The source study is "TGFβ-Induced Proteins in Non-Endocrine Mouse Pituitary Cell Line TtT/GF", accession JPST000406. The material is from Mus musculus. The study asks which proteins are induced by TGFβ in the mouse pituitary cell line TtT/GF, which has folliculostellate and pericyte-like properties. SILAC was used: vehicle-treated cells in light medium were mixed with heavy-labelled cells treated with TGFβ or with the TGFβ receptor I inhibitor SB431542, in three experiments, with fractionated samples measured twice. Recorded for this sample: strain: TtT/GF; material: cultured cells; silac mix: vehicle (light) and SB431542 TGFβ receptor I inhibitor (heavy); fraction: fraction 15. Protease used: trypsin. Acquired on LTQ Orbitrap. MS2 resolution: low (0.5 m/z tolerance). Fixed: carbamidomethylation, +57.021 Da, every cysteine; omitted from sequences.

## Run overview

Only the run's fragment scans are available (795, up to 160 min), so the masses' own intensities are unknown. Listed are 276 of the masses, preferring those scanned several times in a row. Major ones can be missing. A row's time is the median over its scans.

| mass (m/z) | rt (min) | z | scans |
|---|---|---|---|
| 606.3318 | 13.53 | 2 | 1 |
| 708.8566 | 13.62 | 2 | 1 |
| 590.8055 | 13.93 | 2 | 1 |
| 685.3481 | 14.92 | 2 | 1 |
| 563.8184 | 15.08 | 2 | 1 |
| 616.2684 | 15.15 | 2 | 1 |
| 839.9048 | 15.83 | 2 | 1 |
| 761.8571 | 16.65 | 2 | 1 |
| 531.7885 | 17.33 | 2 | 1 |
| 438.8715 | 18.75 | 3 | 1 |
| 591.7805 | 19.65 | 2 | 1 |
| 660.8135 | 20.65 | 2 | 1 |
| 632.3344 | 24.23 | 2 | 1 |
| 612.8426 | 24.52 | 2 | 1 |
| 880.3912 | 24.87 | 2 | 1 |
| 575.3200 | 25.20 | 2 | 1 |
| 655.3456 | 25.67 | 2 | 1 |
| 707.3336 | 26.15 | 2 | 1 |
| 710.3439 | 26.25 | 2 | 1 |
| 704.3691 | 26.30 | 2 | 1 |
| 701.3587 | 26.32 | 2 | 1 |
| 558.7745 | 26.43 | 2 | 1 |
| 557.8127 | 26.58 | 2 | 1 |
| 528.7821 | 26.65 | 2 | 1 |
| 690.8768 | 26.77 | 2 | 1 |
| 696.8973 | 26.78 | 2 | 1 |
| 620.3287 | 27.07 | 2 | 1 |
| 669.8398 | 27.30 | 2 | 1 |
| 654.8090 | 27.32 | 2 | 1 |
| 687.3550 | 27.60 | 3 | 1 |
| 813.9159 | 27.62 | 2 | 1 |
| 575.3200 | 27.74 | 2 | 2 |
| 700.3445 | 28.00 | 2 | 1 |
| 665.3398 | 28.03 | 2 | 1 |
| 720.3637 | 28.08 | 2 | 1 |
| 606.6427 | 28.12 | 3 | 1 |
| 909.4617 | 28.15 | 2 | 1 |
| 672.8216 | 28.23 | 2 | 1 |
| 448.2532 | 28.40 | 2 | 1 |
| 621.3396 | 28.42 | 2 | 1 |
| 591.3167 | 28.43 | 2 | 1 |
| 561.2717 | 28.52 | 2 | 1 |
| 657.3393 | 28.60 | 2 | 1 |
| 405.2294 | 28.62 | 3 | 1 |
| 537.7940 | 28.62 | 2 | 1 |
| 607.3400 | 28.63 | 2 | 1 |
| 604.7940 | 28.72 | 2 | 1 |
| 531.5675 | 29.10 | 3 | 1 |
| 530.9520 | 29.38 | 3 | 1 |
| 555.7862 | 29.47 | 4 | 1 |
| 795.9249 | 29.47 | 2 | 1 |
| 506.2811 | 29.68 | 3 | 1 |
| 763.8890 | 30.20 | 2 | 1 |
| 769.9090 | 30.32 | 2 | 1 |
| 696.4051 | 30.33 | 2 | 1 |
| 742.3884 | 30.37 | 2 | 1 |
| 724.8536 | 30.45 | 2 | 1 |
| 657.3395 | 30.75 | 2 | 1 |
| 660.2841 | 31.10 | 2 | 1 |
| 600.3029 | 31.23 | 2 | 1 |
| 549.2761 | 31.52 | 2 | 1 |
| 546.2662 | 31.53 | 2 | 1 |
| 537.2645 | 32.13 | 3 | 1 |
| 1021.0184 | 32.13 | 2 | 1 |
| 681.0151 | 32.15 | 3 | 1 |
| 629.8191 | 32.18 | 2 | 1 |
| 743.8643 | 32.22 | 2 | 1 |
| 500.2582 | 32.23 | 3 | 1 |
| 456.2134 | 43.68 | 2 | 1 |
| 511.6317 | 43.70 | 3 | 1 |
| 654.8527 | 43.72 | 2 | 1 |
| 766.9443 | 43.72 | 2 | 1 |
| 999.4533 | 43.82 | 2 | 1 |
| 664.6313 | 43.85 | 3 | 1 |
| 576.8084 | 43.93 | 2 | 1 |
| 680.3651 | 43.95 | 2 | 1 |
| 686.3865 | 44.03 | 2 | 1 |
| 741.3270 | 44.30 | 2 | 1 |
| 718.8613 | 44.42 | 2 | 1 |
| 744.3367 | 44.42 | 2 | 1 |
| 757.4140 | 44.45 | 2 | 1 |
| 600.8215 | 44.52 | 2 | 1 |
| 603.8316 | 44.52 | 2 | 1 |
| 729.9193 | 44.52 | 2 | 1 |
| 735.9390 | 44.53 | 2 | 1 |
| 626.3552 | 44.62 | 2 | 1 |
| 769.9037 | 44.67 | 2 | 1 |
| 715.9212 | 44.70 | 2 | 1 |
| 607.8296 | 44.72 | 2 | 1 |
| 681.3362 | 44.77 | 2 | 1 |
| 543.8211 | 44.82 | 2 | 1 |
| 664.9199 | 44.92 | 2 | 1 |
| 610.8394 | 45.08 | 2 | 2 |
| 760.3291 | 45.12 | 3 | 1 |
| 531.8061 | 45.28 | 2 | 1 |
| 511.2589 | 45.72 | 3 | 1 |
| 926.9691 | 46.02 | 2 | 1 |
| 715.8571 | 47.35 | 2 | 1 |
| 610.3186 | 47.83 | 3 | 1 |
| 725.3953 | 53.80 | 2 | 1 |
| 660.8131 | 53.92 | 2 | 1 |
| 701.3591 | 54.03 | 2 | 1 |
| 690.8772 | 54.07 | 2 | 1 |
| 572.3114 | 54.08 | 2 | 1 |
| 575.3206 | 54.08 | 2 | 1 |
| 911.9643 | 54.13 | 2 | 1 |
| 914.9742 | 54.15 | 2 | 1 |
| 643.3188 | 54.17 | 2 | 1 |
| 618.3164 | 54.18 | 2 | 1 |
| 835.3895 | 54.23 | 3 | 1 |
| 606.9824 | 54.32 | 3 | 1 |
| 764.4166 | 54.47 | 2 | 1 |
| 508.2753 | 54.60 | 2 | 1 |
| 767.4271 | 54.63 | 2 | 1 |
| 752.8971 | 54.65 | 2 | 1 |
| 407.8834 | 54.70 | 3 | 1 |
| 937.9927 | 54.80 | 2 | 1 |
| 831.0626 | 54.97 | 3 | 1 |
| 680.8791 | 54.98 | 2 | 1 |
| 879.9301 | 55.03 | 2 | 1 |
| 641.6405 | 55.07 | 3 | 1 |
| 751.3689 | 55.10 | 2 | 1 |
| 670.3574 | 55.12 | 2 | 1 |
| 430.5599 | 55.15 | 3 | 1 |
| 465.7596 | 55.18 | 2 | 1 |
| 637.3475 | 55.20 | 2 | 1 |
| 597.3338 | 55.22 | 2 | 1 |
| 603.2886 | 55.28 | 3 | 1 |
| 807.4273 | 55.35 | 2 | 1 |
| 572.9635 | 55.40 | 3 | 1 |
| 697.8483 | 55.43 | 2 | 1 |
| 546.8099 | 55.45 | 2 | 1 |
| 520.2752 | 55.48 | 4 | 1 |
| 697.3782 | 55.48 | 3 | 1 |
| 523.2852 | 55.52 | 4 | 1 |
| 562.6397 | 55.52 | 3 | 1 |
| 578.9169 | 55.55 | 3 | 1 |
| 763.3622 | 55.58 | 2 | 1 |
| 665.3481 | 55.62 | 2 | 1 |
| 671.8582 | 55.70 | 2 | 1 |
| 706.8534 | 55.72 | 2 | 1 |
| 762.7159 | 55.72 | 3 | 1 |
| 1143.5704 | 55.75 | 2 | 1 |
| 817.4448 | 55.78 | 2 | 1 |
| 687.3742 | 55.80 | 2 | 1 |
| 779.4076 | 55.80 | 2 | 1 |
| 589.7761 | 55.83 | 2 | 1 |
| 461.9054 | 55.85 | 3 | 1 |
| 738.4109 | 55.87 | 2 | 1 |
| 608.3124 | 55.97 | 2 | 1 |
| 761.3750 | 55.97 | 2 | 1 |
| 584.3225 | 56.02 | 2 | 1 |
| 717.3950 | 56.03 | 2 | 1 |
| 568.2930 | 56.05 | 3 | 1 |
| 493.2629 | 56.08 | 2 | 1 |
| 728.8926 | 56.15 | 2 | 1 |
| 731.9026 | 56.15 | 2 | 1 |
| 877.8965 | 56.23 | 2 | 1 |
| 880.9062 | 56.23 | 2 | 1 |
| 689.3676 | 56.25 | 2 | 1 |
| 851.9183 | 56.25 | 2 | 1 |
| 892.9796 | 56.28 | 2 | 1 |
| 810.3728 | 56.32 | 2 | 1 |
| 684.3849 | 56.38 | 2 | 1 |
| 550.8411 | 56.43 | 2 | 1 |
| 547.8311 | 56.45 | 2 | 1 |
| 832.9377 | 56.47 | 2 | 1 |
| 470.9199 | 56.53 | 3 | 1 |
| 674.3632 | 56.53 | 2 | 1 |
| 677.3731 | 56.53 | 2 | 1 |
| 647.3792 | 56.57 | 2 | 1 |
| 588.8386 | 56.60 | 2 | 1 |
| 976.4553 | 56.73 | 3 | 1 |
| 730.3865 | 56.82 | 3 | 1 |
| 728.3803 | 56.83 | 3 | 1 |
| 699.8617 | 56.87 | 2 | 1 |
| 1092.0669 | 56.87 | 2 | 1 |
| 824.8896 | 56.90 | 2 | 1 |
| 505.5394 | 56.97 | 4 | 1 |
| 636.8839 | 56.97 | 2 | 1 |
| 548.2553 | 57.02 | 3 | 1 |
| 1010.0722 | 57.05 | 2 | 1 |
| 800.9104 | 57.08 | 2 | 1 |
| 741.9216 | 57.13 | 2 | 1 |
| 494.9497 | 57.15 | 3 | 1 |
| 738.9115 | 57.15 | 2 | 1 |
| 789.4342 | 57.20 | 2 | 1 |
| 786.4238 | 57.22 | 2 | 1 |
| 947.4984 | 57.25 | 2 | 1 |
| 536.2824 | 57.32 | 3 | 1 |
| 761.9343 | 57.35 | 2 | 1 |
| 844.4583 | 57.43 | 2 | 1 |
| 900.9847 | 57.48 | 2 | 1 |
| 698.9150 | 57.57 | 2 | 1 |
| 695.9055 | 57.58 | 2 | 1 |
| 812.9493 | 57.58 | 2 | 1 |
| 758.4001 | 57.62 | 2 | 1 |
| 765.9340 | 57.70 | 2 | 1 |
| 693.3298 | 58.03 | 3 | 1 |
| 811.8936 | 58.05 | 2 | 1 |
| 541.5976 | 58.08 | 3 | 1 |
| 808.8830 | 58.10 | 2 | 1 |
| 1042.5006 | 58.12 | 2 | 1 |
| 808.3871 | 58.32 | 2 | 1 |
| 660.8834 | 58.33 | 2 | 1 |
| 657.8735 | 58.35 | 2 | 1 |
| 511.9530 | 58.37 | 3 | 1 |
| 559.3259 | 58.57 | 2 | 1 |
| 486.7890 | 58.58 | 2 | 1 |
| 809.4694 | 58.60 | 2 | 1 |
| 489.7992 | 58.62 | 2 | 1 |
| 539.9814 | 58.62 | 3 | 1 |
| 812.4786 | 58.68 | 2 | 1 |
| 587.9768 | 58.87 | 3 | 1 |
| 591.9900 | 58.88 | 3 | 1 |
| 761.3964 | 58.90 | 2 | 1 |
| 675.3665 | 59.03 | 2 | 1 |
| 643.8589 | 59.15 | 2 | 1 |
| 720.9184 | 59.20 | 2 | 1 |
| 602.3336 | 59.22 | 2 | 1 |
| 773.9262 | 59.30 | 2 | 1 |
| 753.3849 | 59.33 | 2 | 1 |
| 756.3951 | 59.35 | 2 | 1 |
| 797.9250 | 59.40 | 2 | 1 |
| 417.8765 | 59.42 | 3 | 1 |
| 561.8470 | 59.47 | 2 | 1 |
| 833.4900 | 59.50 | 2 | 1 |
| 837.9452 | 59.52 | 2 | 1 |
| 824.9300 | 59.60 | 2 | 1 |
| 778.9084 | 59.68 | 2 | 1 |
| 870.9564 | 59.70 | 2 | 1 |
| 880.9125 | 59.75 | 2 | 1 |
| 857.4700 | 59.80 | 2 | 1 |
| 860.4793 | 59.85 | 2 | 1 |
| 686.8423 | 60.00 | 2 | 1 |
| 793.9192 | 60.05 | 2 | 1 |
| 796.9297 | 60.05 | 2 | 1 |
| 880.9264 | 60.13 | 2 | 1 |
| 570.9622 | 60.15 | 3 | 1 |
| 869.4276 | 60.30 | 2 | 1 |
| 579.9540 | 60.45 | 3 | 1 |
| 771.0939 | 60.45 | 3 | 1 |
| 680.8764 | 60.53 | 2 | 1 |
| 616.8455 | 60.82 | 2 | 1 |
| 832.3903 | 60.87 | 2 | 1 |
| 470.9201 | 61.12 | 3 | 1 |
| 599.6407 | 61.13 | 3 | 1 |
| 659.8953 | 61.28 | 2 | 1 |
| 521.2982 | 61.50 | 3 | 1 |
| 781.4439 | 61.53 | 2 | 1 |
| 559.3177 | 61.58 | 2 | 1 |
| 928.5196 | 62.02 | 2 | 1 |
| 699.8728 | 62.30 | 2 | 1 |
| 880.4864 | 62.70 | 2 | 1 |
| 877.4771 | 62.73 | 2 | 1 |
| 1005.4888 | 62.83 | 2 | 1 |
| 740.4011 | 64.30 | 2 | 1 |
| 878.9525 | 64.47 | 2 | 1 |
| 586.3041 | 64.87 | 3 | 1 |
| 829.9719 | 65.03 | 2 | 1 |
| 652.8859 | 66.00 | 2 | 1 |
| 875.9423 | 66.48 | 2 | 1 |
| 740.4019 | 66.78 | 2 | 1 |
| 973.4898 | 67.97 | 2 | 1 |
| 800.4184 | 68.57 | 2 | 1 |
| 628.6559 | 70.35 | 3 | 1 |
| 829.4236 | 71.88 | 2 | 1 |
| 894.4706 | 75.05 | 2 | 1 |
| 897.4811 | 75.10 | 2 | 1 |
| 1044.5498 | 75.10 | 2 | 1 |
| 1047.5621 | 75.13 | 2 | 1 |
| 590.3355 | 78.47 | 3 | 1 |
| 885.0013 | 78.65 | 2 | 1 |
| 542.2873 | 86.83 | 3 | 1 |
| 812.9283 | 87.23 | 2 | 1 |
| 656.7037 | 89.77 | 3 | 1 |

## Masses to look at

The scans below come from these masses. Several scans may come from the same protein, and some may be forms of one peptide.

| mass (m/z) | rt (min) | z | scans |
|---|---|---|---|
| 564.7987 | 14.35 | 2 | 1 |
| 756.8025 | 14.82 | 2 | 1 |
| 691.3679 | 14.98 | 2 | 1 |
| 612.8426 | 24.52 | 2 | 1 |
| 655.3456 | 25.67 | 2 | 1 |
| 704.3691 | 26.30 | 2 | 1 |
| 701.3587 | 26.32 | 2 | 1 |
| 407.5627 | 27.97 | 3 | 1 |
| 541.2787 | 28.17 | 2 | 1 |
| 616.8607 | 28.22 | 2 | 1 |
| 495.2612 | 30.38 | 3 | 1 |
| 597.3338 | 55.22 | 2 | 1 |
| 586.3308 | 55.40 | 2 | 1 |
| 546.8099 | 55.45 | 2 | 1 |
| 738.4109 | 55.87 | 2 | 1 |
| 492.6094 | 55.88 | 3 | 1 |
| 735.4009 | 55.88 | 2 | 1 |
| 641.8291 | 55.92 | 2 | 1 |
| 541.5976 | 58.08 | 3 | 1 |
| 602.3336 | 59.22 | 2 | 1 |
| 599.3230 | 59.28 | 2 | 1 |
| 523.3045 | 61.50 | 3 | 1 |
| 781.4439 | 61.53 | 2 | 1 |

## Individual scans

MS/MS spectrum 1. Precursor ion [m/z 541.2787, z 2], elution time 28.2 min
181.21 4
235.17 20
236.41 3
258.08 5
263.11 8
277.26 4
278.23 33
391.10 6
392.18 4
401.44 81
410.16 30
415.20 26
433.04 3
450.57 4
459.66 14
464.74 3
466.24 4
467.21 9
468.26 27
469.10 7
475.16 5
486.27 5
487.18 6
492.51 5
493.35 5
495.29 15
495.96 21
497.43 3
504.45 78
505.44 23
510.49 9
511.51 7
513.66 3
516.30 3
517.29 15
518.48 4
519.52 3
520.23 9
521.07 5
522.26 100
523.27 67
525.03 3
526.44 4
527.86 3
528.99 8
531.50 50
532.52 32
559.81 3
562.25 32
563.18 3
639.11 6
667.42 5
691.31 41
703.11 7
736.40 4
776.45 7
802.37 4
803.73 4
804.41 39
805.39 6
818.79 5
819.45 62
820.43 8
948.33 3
Top hit: YVQEFHPR[Label:13C(6)]
Match confidence: very high
From: Protein SCO2 homolog, mitochondrial (Sco2, Q8VCL2)
What each peak is: 819.45 = y6 | 691.31 = y5 | 804.41 = b6 | 278.23 = y2 | 562.25 = y4 | 410.16 = y6++ | 415.20 = y3 | 235.17 = a2 | 459.66 = y7++ | 520.23 = b4 | 820.43 = y6 M+1 | 263.11 = b2 | 805.39 = b6 M+1 | 391.10 = b3 | 667.42 = b5 | 181.21 = y1 | 802.37 = y6-NH3 | 563.18 = y4 M+1

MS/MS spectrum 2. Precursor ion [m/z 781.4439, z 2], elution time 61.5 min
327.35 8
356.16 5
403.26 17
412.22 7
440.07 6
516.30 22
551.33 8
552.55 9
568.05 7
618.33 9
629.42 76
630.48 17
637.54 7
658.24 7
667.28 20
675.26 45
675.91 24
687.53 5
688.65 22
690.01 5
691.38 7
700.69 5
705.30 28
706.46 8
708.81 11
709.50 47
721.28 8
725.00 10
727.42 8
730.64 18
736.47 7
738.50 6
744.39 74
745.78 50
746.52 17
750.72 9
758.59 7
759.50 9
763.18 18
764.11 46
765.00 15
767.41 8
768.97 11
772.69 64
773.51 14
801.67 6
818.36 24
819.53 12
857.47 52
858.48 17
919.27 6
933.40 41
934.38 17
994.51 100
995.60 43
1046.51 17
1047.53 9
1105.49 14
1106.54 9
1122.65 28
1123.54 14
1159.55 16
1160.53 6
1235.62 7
Top hit: LVNLQHLDLLNNR
Match confidence: very high
From: Leucine-rich repeat-containing protein 59 (Lrrc59, Q922Q8)
What each peak is: 994.51 = y8 | 629.42 = y5 | 744.39 = y6 | 772.69 = precursor-H2O++ | 857.47 = y7 | 675.26 = y11++ | 995.60 = y8 M+1 | 933.40 = b8 | 1122.65 = y9 | 705.30 = b6 | 818.36 = b7 | 516.30 = y4 | 858.48 = y7 M+1 | 403.26 = y3 | 630.48 = y5 M+1 | 1046.51 = b9 | 934.38 = b8 M+1 | 1159.55 = b10 | 1123.54 = y9 M+1 | 1105.49 = y9-NH3 | 819.53 = b7 M+1 | 725.00 = y12++ | 1106.54 = y9-NH3 M+1 | 1047.53 = b9 M+1 | 618.33 = y10++ | 727.42 = y6-NH3 | 327.35 = b3 | 706.46 = b6 M+1 | 551.33 = b5-NH3 | 637.54 = b11++ | 412.22 = a4 | 1235.62 = y10 | 1160.53 = b10 M+1 | 687.53 = b6-H2O

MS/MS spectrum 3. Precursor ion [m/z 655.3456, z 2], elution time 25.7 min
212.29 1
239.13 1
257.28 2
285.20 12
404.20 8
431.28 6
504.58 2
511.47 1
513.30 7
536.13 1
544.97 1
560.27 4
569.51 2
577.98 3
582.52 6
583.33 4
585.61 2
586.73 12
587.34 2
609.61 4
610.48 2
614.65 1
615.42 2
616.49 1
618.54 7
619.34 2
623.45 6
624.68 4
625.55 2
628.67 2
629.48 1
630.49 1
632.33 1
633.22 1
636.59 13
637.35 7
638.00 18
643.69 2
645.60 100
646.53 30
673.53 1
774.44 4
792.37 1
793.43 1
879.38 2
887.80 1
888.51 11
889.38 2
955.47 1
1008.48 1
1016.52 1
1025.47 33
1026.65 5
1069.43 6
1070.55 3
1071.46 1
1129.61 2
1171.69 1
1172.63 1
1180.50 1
Top hit: HFHNTLEHLR[Label:13C(6)]
Match confidence: very high
From: Vacuolar protein sorting-associated protein 35 (Vps35, Q9EQH3)
What each peak is: 1025.47 = y8 | 285.20 = b2 | 586.73 = y9++ | 888.51 = y7 | 404.20 = b3-H2O | 513.30 = y8++ | 431.28 = y3 | 1026.65 = y8 M+1 | 560.27 = y4 | 774.44 = y6 | 577.98 = y9-H2O++ | 889.38 = y7 M+1

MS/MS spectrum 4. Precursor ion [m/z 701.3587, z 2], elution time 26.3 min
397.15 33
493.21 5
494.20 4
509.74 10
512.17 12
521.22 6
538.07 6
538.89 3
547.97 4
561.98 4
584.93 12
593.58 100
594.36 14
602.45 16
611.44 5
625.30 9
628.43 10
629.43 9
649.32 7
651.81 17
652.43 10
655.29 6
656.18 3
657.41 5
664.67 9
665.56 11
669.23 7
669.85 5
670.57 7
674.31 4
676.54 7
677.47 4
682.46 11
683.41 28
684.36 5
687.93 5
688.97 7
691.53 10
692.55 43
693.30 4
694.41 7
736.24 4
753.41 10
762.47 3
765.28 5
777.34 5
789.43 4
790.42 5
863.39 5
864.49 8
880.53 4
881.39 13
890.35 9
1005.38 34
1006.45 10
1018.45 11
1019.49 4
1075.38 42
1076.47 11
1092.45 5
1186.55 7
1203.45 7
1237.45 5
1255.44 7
Top hit: VVQGHQQLDSYK
Match confidence: very high
From: Ubiquitin-like modifier-activating enzyme 1 (Uba1, Q02053)
What each peak is: 692.55 = precursor-H2O++ | 1075.38 = y9 | 1005.38 = b9 | 397.15 = y3 | 651.81 = y11++ | 602.45 = y10++ | 881.39 = y7 | 512.17 = y4 | 1076.47 = y9 M+1 | 1018.45 = y8 | 1006.45 = b9 M+1 | 628.43 = b11++ | 509.74 = y8++ | 753.41 = y6 | 890.35 = b8 | 625.30 = y5 | 1186.55 = y10-NH3 | 1203.45 = y10 | 649.32 = b6 | 1255.44 = b11 | 521.22 = b5 | 1092.45 = b10 | 1237.45 = b11-H2O | 493.21 = a5 | 863.39 = y7-H2O | 777.34 = b7 | 1019.49 = y8 M+1 | 736.24 = y6-NH3

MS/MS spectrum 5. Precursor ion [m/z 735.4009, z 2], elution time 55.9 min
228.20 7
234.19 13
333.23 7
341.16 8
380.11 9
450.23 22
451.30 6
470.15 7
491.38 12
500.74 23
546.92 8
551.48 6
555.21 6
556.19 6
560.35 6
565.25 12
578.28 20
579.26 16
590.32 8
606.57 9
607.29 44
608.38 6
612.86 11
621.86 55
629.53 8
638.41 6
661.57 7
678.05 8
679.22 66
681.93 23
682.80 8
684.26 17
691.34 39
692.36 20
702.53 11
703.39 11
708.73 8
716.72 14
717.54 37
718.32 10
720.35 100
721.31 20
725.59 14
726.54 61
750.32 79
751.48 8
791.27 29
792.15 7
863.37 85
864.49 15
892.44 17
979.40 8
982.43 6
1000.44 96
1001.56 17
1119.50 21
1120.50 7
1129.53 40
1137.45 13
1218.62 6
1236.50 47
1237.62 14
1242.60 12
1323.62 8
Top hit: LNLEHIATSSAVSK
Match confidence: very high
From: Vacuolar protein sorting-associated protein 35 (Vps35, Q9EQH3)
What each peak is: 720.35 = b6 | 1000.44 = y10 | 863.37 = y9 | 750.32 = y8 | 679.22 = y7 | 726.54 = precursor-H2O++ | 621.86 = y12++ | 1236.50 = b12 | 607.29 = b5 | 1129.53 = y11 | 791.27 = b7 | 500.74 = y10++ | 1119.50 = b11-H2O | 721.31 = b6 M+1 | 578.28 = y6 | 892.44 = b8 | 1001.56 = y10 M+1 | 864.49 = y9 M+1 | 1237.62 = b12 M+1 | 1137.45 = b11 | 234.19 = y2 | 565.25 = y11++ | 1242.60 = y12 | 703.39 = b6-NH3 | 612.86 = y12-H2O++ | 341.16 = b3 | 751.48 = y8 M+1 | 1323.62 = b13 | 979.40 = b9 | 590.32 = b5-NH3 | 470.15 = b4 | 333.23 = y3 | 228.20 = b2 | 792.15 = b7 M+1 | 608.38 = b5 M+1 | 982.43 = y10-H2O | 1218.62 = b12-H2O

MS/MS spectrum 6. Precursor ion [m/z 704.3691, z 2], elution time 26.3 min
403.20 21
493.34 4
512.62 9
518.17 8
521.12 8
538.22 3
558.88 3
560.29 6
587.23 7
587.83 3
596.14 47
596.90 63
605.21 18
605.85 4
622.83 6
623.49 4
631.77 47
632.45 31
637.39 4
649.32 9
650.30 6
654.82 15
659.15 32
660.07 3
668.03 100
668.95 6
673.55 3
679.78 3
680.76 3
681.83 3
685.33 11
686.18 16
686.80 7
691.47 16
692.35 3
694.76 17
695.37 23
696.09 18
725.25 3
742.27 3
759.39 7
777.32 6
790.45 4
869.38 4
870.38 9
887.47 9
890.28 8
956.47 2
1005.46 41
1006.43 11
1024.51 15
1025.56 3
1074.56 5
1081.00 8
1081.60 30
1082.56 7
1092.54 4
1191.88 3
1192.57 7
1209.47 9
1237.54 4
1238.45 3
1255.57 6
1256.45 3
Compared with scan 4, the neutral mass is about 6.02 Da heavier. Recurring here: scan 4's b5, b6, b7, b9, b10 and b11. Shifted by that mass, divided by the ion's charge: scan 4's y3 to 403.20, y4 to 518.17, y7 to 887.47, y8 to 1024.51, y8++ to 512.62.
Top hit: VVQGHQQLDSYK[Label:13C(6)]
Match confidence: very high
From: Ubiquitin-like modifier-activating enzyme 1 (Uba1, Q02053)
What each peak is: 1005.46 = b9 | 1081.60 = y9 | 695.37 = precursor-H2O++ | 403.20 = y3 | 605.21 = y10++ | 654.82 = y11++ | 1024.51 = y8 | 1006.43 = b9 M+1 | 649.32 = b6 | 512.62 = y8++ | 887.47 = y7 | 870.38 = y7-NH3 | 1209.47 = y10 | 521.12 = b5 | 518.17 = y4 | 1192.57 = y10-NH3 | 1082.56 = y9 M+1 | 1255.57 = b11 | 777.32 = b7 | 1074.56 = b10-H2O | 1237.54 = b11-H2O | 1092.54 = b10 | 869.38 = y7-H2O | 493.34 = a5 | 1238.45 = b11-H2O M+1 | 1256.45 = b11 M+1 | 742.27 = y6-NH3 | 1025.56 = y8 M+1

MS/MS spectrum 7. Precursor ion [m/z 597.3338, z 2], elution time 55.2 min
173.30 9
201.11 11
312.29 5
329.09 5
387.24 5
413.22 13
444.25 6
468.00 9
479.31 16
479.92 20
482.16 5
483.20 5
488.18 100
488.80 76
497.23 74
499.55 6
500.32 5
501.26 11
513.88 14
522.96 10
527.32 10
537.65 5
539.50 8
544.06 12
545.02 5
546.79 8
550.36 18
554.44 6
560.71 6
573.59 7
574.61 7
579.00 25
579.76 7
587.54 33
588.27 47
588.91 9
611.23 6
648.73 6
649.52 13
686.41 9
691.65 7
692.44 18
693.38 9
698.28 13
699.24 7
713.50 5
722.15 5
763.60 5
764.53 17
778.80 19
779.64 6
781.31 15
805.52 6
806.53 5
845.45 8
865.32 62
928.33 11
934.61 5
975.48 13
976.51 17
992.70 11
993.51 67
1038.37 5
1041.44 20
Top hit: TVQTDVHFLK[Label:13C(6)]
Match confidence: very high
From: Integrin alpha-6 (Itga6, Q61739)
What each peak is: 488.18 = y8-H2O++ | 497.23 = y8++ | 993.51 = y8 | 865.32 = y7 | 588.27 = precursor-H2O++ | 1041.44 = b9 | 550.36 = y4 | 764.53 = y6 | 976.51 = y8-NH3 | 781.31 = b7 | 975.48 = y8-H2O | 649.52 = y5 | 413.22 = y3 or b4-NH3 | 928.33 = b8 | 201.11 = b2 | 527.32 = b5-H2O | 546.79 = y9++ | 329.09 = b3 | 312.29 = b3-NH3

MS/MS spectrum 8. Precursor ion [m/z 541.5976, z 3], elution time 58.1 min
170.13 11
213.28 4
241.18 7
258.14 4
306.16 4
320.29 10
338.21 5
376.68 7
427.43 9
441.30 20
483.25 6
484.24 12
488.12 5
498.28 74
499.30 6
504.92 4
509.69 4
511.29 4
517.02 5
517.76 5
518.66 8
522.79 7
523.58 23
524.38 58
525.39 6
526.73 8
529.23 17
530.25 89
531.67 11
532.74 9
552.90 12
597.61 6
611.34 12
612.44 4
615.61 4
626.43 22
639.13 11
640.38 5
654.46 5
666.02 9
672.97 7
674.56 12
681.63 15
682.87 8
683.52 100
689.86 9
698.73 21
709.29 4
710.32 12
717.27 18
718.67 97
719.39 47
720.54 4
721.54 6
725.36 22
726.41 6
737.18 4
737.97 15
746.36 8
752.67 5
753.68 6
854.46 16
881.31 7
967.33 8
Top hit: WANFHLENSGWQK[Label:13C(6)]
Match confidence: very high
From: Plastin-3 (Pls3, Q99K51)
What each peak is: 683.52 = y11++ | 718.67 = y12++ | 524.38 = y4 | 725.36 = y6 | 626.43 = y10++ | 854.46 = y7 | 611.34 = y5 | 484.24 = y8++ | 674.56 = y11-H2O++ | 552.90 = y9++ | 967.33 = y8 | 726.41 = y6 M+1 | 525.39 = y4 M+1 | 612.44 = y5 M+1 | 258.14 = b2

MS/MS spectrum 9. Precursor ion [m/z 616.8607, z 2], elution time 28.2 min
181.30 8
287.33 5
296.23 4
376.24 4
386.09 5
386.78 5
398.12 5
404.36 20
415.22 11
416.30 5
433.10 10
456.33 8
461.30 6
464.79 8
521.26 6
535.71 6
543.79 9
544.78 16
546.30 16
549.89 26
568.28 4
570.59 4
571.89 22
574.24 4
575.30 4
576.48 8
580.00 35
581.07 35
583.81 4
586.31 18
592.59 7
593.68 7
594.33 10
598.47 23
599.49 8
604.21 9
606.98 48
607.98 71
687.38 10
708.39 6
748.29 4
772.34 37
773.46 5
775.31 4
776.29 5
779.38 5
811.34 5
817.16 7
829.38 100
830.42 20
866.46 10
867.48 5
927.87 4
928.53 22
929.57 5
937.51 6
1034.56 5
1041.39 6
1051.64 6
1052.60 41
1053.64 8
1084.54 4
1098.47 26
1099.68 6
Top hit: K[Label:13C(6)]GLVGPELHDR[Label:13C(6)]
Match confidence: very high
From: Plectin (Plec, Q9QXS1)
What each peak is: 829.38 = y7 | 607.98 = precursor-H2O++ | 1052.60 = b10 | 772.34 = y6 | 549.89 = y10++ | 1098.47 = y10 | 928.53 = y8 | 830.42 = y7 M+1 | 404.36 = b4 | 546.30 = y4 | 415.22 = y3-H2O or y7++ | 687.38 = b7 | 433.10 = y3 | 464.79 = y8++ | 181.30 = y1 | 1053.64 = b10 M+1 | 521.26 = y9++ | 937.51 = b9 | 461.30 = b5 | 929.57 = y8 M+1 | 773.46 = y6 M+1 | 386.78 = y6++ | 287.33 = b3-H2O | 811.34 = y7-H2O | 1034.56 = b10-H2O | 296.23 = y2 | 376.24 = a4

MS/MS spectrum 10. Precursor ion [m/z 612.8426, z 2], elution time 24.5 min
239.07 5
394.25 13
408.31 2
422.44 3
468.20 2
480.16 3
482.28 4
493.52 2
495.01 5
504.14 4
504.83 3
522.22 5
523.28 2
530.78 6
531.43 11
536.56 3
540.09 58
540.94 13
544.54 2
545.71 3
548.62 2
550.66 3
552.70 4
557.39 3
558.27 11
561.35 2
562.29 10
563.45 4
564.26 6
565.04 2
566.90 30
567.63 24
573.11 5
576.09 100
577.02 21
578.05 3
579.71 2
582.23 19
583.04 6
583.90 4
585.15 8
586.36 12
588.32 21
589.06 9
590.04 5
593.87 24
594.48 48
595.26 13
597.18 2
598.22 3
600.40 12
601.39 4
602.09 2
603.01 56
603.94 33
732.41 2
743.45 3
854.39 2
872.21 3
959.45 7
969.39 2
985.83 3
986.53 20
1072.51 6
Top hit: THNEHLAGVLK[Label:13C(6)]
Match confidence: high
From: General transcription factor IIE subunit 2 (Gtf2e2, Q9D902)
What each peak is: 986.53 = y9 | 562.29 = y10++ | 959.45 = b9 | 1072.51 = b10 | 239.07 = b2 | 482.28 = b4 | 743.45 = y7 | 422.44 = y4 | 732.41 = b6

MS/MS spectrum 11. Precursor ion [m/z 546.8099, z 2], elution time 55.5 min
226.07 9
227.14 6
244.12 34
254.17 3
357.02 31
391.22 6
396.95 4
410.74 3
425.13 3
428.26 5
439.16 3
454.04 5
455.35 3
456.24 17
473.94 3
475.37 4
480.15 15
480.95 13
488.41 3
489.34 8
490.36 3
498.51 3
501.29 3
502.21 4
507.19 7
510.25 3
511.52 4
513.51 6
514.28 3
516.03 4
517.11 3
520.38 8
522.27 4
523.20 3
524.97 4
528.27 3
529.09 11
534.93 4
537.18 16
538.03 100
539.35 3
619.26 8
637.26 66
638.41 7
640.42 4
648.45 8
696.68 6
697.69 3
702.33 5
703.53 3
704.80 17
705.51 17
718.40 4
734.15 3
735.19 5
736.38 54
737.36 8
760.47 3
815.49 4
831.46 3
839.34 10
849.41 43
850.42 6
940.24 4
Top hit: DQLVVFHTK[Label:13C(6)]
Match confidence: very high
From: Unconventional myosin-Id (Myo1d, Q5SYD0)
What each peak is: 538.03 = precursor-H2O++ | 637.26 = y5 | 736.38 = y6 | 849.41 = y7 | 244.12 = b2 | 357.02 = b3 | 456.24 = b4 | 537.18 = b5-H2O | 480.15 = y8-H2O++ | 839.34 = b7 | 226.07 = b2-H2O | 489.34 = y8++ | 737.36 = y6 M+1 | 619.26 = y5-H2O | 638.41 = y5 M+1 | 850.42 = y7 M+1 | 391.22 = y3 | 702.33 = b6 | 718.40 = y6-H2O | 831.46 = y7-H2O | 439.16 = b4-NH3 | 254.17 = y2

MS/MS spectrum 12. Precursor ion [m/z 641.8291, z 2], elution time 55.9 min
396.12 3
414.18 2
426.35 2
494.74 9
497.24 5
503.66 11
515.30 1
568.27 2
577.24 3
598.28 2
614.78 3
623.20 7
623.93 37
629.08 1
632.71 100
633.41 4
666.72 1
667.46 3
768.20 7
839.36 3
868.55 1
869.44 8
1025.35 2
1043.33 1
Top hit: EFHTTGLAWSK[Label:13C(6)]
Match confidence: very high
From: Adenylyl cyclase-associated protein 1 (Cap1, P40124)
What each peak is: 632.71 = precursor-H2O++ | 503.66 = y9++ | 494.74 = y9-H2O++ | 869.44 = y8 | 667.46 = y6 | 396.12 = b3-H2O | 577.24 = y10++ | 839.36 = b8-H2O | 598.28 = b5-H2O | 426.35 = y3 | 1025.35 = b9-H2O | 414.18 = b3 | 515.30 = b4

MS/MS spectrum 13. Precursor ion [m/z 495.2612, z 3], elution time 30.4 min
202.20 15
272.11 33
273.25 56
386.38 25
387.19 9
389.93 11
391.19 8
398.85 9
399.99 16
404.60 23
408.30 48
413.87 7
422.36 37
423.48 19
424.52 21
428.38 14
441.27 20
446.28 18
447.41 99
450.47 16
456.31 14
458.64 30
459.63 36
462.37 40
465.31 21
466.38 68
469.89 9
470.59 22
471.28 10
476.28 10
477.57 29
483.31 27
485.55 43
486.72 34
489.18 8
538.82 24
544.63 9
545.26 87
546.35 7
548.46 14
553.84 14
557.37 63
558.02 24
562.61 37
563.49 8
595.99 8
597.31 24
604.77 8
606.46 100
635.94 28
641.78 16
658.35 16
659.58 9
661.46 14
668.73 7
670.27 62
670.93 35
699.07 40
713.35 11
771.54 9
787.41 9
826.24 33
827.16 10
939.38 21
Top hit: SGGASHSELIHNLR[Label:13C(6)]
Match confidence: very high
From: Protein-L-isoaspartate(D-aspartate) O-methyltransferase (Pcmt1, P23506)
What each peak is: 606.46 = y10++ | 447.41 = y12+++ | 545.26 = y4 | 466.38 = y13+++ | 670.27 = y12++ | 273.25 = b4 or y4++ | 408.30 = y3 | 699.07 = y13++ | 562.61 = y9++ | 826.24 = b9 | 386.38 = y6++ | 538.82 = b11++ | 470.59 = b10++ | 939.38 = b10 | 641.78 = y11++ | 658.35 = y5 | 202.20 = b3 | 428.38 = y11+++ | 713.35 = b8 | 827.16 = b9 M+1 | 771.54 = y6 | 391.19 = y3-NH3 | 595.99 = b12++ | 413.87 = b9++ | 546.35 = y4 M+1

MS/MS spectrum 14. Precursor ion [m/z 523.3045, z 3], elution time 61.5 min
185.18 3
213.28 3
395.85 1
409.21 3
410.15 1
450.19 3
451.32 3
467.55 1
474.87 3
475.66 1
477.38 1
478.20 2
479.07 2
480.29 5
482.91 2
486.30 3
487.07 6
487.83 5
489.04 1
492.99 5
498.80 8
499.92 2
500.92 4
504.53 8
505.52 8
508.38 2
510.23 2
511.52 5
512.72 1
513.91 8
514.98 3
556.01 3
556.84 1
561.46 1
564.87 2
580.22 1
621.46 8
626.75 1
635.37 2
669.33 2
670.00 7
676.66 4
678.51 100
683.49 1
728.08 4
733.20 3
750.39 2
Relative to scan 2, the neutral mass is about 6.02 Da heavier. Moved by the same mass, divided by the ion's charge: that scan's y3 to 409.21, y5 to 635.37, y6 to 750.39, y10++ to 621.46, y11++ to 678.51.
Top hit: LVNLQHLDLLNNR[Label:13C(6)]
Match confidence: very high
From: Leucine-rich repeat-containing protein 59 (Lrrc59, Q922Q8)
What each peak is: 678.51 = y11++ | 621.46 = y10++ | 500.92 = y8++ | 728.08 = y12++ | 185.18 = a2 | 213.28 = b2 | 409.21 = y3 | 564.87 = y9++ | 635.37 = y5 | 750.39 = y6

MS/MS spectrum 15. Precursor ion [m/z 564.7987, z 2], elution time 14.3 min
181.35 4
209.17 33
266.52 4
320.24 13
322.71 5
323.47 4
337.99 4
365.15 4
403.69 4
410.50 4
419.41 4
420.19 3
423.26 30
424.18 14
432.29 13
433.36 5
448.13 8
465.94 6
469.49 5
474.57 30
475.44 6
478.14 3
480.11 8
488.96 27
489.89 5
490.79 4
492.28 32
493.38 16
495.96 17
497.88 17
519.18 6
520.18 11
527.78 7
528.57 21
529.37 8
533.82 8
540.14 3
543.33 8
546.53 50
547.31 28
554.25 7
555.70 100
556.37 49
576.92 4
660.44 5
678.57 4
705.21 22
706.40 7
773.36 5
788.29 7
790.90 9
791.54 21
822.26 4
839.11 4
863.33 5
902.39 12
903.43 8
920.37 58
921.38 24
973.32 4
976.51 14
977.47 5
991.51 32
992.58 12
Top hit: HAEMVHTGLK[Label:13C(6)]
Match confidence: very high
From: Adenylyl cyclase-associated protein 1 (Cap1, P40124)
What each peak is: 555.70 = precursor-H2O++ | 920.37 = y8 | 209.17 = b2 | 991.51 = y9 | 488.96 = b9++ | 921.38 = y8 M+1 | 705.21 = b6 | 791.54 = y7 | 976.51 = b9 | 320.24 = b3-H2O | 432.29 = b8++ | 902.39 = y8-H2O | 992.58 = y9 M+1 | 543.33 = y5-H2O | 706.40 = b6 M+1 | 788.29 = b7-H2O | 863.33 = b8 | 773.36 = y7-H2O | 660.44 = y6 | 977.47 = b9 M+1 | 337.99 = b3

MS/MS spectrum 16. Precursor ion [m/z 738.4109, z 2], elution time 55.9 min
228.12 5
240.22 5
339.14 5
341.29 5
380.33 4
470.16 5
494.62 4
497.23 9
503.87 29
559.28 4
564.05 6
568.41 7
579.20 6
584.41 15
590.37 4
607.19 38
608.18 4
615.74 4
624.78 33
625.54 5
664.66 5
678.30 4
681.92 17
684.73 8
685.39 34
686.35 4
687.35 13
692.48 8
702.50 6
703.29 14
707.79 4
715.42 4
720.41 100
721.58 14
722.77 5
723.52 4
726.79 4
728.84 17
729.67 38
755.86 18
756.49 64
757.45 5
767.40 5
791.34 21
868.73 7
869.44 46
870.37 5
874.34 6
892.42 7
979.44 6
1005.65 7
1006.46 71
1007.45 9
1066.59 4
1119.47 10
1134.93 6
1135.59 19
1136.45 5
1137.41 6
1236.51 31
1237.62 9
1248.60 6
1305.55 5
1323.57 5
Compared with scan 5, this peptide measures about 6.02 Da heavier. The peaks in common include that scan's b5, b6, b7, b8, b9, b11, b12 and b13. Moved by the same mass: scan 5's y2 to 240.22, y3 to 339.14, y6 to 584.41, y7 to 685.39, y8 to 756.49.
Top hit: LNLEHIATSSAVSK[Label:13C(6)]
Match confidence: very high
From: Vacuolar protein sorting-associated protein 35 (Vps35, Q9EQH3)
What each peak is: 720.41 = b6 | 1006.46 = y10 | 756.49 = y8 | 869.44 = y9 | 729.67 = precursor-H2O++ | 607.19 = b5 | 685.39 = y7 | 624.78 = y12++ | 1236.51 = b12 | 503.87 = y10++ | 791.34 = b7 | 1135.59 = y11 | 681.92 = y13++ | 584.41 = y6 | 703.29 = b6-NH3 | 721.58 = b6 M+1 | 1119.47 = b11-H2O | 1237.62 = b12 M+1 | 497.23 = y5 | 1007.45 = y10 M+1 | 692.48 = a6 | 568.41 = y11++ | 892.42 = b8 | 579.20 = a5 | 1137.41 = b11 | 702.50 = b6-H2O | 979.44 = b9 | 1248.60 = y12 | 874.34 = b8-H2O | 240.22 = y2 | 757.45 = y8 M+1 | 470.16 = b4 | 1136.45 = y11 M+1 | 1323.57 = b13 | 228.12 = b2 | 870.37 = y9 M+1 | 1305.55 = b13-H2O | 339.14 = y3 | 341.29 = b3 | 686.35 = y7 M+1 | 590.37 = b5-NH3 | 1066.59 = b10 | 608.18 = b5 M+1

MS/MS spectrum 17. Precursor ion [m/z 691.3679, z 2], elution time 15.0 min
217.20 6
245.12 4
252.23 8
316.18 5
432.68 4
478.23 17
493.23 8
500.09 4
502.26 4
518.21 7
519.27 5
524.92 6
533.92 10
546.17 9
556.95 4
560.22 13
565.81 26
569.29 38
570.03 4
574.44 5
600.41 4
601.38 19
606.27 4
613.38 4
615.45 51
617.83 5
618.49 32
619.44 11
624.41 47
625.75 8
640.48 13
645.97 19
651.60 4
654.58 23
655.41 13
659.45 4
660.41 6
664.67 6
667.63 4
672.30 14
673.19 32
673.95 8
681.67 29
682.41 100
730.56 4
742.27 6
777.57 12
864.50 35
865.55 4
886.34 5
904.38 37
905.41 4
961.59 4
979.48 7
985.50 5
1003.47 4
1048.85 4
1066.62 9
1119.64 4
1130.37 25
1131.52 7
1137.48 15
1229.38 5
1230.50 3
Top hit: MIASDSHR[Label:13C(6)]PEVK[Label:13C(6)]
Match confidence: very high
From: Bcl-2-associated transcription factor 1 (Bclaf1, Q8K019)
What each peak is: 682.41 = precursor-H2O++ | 615.45 = b11++ | 569.29 = y10++ | 904.38 = b8 | 864.50 = y7 | 565.81 = b10++ | 1130.37 = b10 | 478.23 = y4 | 1137.48 = y10 | 640.48 = y5 | 560.22 = y10-H2O++ | 777.57 = y6 | 533.92 = y9++ | 1066.62 = y9 | 252.23 = y2 | 518.21 = b5 | 1131.52 = b10 M+1 | 979.48 = y8 | 217.20 = a2 | 742.27 = b7 | 886.34 = b8-H2O | 1229.38 = b11 | 316.18 = b3 | 1119.64 = y10-H2O | 500.09 = b5-H2O | 432.68 = y7++ | 865.55 = y7 M+1 | 245.12 = b2 | 905.41 = b8 M+1 | 961.59 = y8-H2O | 1230.50 = b11 M+1

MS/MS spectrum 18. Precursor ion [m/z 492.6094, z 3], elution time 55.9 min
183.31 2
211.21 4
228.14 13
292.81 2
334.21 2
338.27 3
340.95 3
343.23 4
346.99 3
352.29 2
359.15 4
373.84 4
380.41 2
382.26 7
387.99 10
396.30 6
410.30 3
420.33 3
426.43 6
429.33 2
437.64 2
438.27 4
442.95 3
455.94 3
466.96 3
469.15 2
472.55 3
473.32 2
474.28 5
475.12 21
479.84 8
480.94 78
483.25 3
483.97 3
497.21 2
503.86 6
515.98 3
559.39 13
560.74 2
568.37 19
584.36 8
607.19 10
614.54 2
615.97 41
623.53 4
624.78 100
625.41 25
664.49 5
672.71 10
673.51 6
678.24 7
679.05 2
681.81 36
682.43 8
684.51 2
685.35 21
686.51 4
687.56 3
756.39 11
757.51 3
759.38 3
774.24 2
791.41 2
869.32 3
Same neutral mass as scan 16, at another charge and at about the same time. Recurring here: scan 16's b7, y6, y7, y8, y10++, y11++, y12++ and y13++.
Top hit: LNLEHIATSSAVSK[Label:13C(6)]
Match confidence: very high
From: Vacuolar protein sorting-associated protein 35 (Vps35, Q9EQH3)
What each peak is: 624.78 = y12++ | 615.97 = y12-H2O++ | 681.81 = y13++ | 685.35 = y7 | 568.37 = y11++ | 559.39 = y11-H2O++ | 228.14 = b2 | 756.39 = y8 | 607.19 = b5 | 584.36 = y6 | 503.86 = y10++ | 396.30 = b7++ | 343.23 = y7++ | 686.51 = y7 M+1 | 410.30 = y4 | 757.51 = y8 M+1 | 791.41 = b7

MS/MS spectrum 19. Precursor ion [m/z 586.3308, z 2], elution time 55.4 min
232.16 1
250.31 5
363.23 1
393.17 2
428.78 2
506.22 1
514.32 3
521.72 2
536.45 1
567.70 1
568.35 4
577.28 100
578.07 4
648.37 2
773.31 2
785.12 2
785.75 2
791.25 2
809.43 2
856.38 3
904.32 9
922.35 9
Top hit: EWAHATIIPK[Label:13C(6)]
Match confidence: very high
From: Serine/threonine-protein phosphatase 2A 65 kDa regulatory subunit A alpha isoform (Ppp2r1a, Q76MZ3)
What each peak is: 904.32 = b8-H2O | 922.35 = b8 | 250.31 = y2 | 856.38 = y8 | 791.25 = b7-H2O | 428.78 = y8++ | 648.37 = y6 | 521.72 = y9++ | 363.23 = y3

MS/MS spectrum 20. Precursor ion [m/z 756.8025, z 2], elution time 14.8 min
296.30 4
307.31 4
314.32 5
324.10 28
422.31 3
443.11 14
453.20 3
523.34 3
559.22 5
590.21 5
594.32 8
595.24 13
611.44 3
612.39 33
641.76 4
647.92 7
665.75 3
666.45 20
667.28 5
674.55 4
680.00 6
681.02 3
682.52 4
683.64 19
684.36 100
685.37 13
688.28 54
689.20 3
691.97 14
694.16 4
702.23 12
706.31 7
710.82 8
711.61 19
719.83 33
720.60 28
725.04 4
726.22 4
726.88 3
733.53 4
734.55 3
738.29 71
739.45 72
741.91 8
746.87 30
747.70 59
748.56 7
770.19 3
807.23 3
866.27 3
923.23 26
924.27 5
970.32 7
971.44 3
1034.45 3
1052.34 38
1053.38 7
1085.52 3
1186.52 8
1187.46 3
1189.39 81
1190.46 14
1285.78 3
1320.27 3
Top hit: HWHEGCFHCSR
Match confidence: very high
From: Four and a half LIM domains protein 2 (Fhl2, O70433)
What each peak is: 1189.39 = y9 | 747.70 = precursor-H2O++ | 688.28 = y10++ | 1052.34 = y8 | 324.10 = b2 | 923.23 = y7 | 1190.46 = y9 M+1 | 443.11 = b3-H2O | 595.24 = y9++ | 706.31 = y5 | 1053.38 = y8 M+1 | 590.21 = b4 | 924.27 = y7 M+1 | 559.22 = y4 | 807.23 = b6 | 866.27 = y6 | 422.31 = y3 | 1034.45 = y8-H2O

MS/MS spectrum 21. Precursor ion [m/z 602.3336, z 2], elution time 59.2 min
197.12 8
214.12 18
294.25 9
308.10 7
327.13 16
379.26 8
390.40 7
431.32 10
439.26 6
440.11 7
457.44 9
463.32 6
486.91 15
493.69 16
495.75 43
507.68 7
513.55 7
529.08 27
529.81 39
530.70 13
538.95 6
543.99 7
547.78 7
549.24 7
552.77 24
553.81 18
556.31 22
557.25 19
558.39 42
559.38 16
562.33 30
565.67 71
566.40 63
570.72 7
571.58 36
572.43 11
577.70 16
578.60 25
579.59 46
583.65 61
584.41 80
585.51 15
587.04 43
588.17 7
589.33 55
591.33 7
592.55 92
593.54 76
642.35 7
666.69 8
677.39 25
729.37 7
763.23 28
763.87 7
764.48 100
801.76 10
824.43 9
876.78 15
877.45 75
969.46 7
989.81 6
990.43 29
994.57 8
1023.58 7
Top hit: VNILSDMHLR[Label:13C(6)]
Match confidence: very high
From: RNA-binding protein FXR1 (Fxr1, Q61584)
What each peak is: 764.48 = y6 | 877.45 = y7 | 495.75 = y8++ | 562.33 = y4 | 990.43 = y8 | 677.39 = y5 | 552.77 = y9++ | 214.12 = b2 | 327.13 = b3 | 486.91 = y8-H2O++ | 431.32 = y3 | 294.25 = y2 | 197.12 = b2-NH3 | 1023.58 = b9 | 642.35 = b6 | 439.26 = y7++

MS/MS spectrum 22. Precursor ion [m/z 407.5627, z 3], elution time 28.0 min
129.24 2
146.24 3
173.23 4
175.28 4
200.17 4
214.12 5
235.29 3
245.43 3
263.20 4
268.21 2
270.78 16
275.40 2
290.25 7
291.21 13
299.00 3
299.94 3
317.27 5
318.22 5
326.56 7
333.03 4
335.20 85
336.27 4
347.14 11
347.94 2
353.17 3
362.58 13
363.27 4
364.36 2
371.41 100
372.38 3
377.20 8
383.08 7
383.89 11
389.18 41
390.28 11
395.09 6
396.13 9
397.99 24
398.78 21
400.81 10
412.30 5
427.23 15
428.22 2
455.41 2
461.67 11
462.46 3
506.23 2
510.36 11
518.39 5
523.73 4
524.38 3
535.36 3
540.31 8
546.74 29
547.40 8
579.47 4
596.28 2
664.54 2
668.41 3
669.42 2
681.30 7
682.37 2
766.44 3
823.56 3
Top hit: KGLVGPELHDR
Match confidence: very high
From: Plectin (Plec, Q9QXS1)
What each peak is: 335.20 = y5++ | 389.18 = b8-H2O++ or b8-NH3++ | 546.74 = y10++ | 397.99 = b8++ | 270.78 = y4++ | 427.23 = y3 | 461.67 = y8++ | 383.89 = y6++ | 540.31 = y4 | 681.30 = b7 | 290.25 = y2 | 412.30 = y7++ | 518.39 = y9++ | 175.28 = y1 | 766.44 = y6 | 823.56 = y7 | 455.41 = b5 | 428.22 = y3 M+1 | 682.37 = b7 M+1

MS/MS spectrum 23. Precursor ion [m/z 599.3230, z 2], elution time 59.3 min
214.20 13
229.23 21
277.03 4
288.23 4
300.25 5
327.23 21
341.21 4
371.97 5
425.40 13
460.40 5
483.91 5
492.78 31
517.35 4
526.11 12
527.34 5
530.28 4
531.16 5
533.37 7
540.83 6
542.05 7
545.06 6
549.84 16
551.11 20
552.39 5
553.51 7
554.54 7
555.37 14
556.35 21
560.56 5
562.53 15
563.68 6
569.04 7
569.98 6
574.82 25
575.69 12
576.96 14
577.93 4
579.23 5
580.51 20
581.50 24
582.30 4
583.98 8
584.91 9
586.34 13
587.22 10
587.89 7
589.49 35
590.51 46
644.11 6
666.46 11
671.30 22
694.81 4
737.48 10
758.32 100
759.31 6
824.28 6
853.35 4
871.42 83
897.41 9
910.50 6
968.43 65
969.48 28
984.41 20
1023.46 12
Against scan 21, the neutral mass is about 6.02 Da lighter. Recurring here: scan 21's b2, b3 and b9. Shifted by that mass: scan 21's y2 to 288.23, y3 to 425.40, y4 to 556.35, y5 to 671.30, y6 to 758.32.
Top hit: VNILSDMHLR
Match confidence: very high
From: RNA-binding protein FXR1 (Fxr1, Q61584)
What each peak is: 758.32 = y6 | 871.42 = y7 | 590.51 = precursor-H2O++ | 492.78 = y8++ | 671.30 = y5 | 556.35 = y4 | 327.23 = b3 | 984.41 = y8 | 549.84 = y9++ | 214.20 = b2 | 425.40 = y3 | 1023.46 = b9 | 910.50 = b8 | 759.31 = y6 M+1 | 853.35 = y7-H2O | 288.23 = y2

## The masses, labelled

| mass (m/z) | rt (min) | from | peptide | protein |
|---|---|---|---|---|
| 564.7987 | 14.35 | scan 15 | HAEMVHTGLK[Label:13C(6)] | Cap1 |
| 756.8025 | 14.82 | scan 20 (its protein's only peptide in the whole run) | HWHEGCFHCSR | Fhl2 (rests on one peptide) |
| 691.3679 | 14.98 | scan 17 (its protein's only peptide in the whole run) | MIASDSHR[Label:13C(6)]PEVK[Label:13C(6)] | Bclaf1 (rests on one peptide) |
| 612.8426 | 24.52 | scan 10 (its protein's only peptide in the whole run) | THNEHLAGVLK[Label:13C(6)] | Gtf2e2 (rests on one peptide) |
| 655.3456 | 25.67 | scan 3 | HFHNTLEHLR[Label:13C(6)] | Vps35 |
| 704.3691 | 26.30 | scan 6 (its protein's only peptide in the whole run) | VVQGHQQLDSYK[Label:13C(6)] | Uba1 (rests on one peptide) |
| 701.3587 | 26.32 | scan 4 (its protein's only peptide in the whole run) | VVQGHQQLDSYK | Uba1 (rests on one peptide) |
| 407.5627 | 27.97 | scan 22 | KGLVGPELHDR | Plec |
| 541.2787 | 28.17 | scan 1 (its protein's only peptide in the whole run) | YVQEFHPR[Label:13C(6)] | Sco2 (rests on one peptide) |
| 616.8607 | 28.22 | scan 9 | K[Label:13C(6)]GLVGPELHDR[Label:13C(6)] | Plec |
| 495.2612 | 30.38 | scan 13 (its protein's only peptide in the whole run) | SGGASHSELIHNLR[Label:13C(6)] | Pcmt1 (rests on one peptide) |
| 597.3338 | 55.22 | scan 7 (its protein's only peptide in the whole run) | TVQTDVHFLK[Label:13C(6)] | Itga6 (rests on one peptide) |
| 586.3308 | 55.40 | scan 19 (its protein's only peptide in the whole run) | EWAHATIIPK[Label:13C(6)] | Ppp2r1a (rests on one peptide) |
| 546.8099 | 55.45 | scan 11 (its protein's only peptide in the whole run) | DQLVVFHTK[Label:13C(6)] | Myo1d (rests on one peptide) |
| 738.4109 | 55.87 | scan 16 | LNLEHIATSSAVSK[Label:13C(6)] | Vps35 |
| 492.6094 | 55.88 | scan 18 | LNLEHIATSSAVSK[Label:13C(6)] | Vps35 |
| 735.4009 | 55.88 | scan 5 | LNLEHIATSSAVSK | Vps35 |
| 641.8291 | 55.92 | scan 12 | EFHTTGLAWSK[Label:13C(6)] | Cap1 |
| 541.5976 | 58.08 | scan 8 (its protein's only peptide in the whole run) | WANFHLENSGWQK[Label:13C(6)] | Pls3 (rests on one peptide) |
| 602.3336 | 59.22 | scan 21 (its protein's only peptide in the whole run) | VNILSDMHLR[Label:13C(6)] | Fxr1 (rests on one peptide) |
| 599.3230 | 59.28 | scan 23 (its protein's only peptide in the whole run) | VNILSDMHLR | Fxr1 (rests on one peptide) |
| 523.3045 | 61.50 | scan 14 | LVNLQHLDLLNNR[Label:13C(6)] | Lrrc59 |
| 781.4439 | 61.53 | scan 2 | LVNLQHLDLLNNR | Lrrc59 |

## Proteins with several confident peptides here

- Scans 3, 5, 16 and 18: 2 peptides of Vacuolar protein sorting-associated protein 35 (Vps35, Q9EQH3). These scans cover residues 383-396 and 769-778 of its 796 residues.
- Scans 12 and 15: 2 peptides of Adenylyl cyclase-associated protein 1 (Cap1, P40124). These scans cover residues 71-80 and 198-208 of its 474 residues.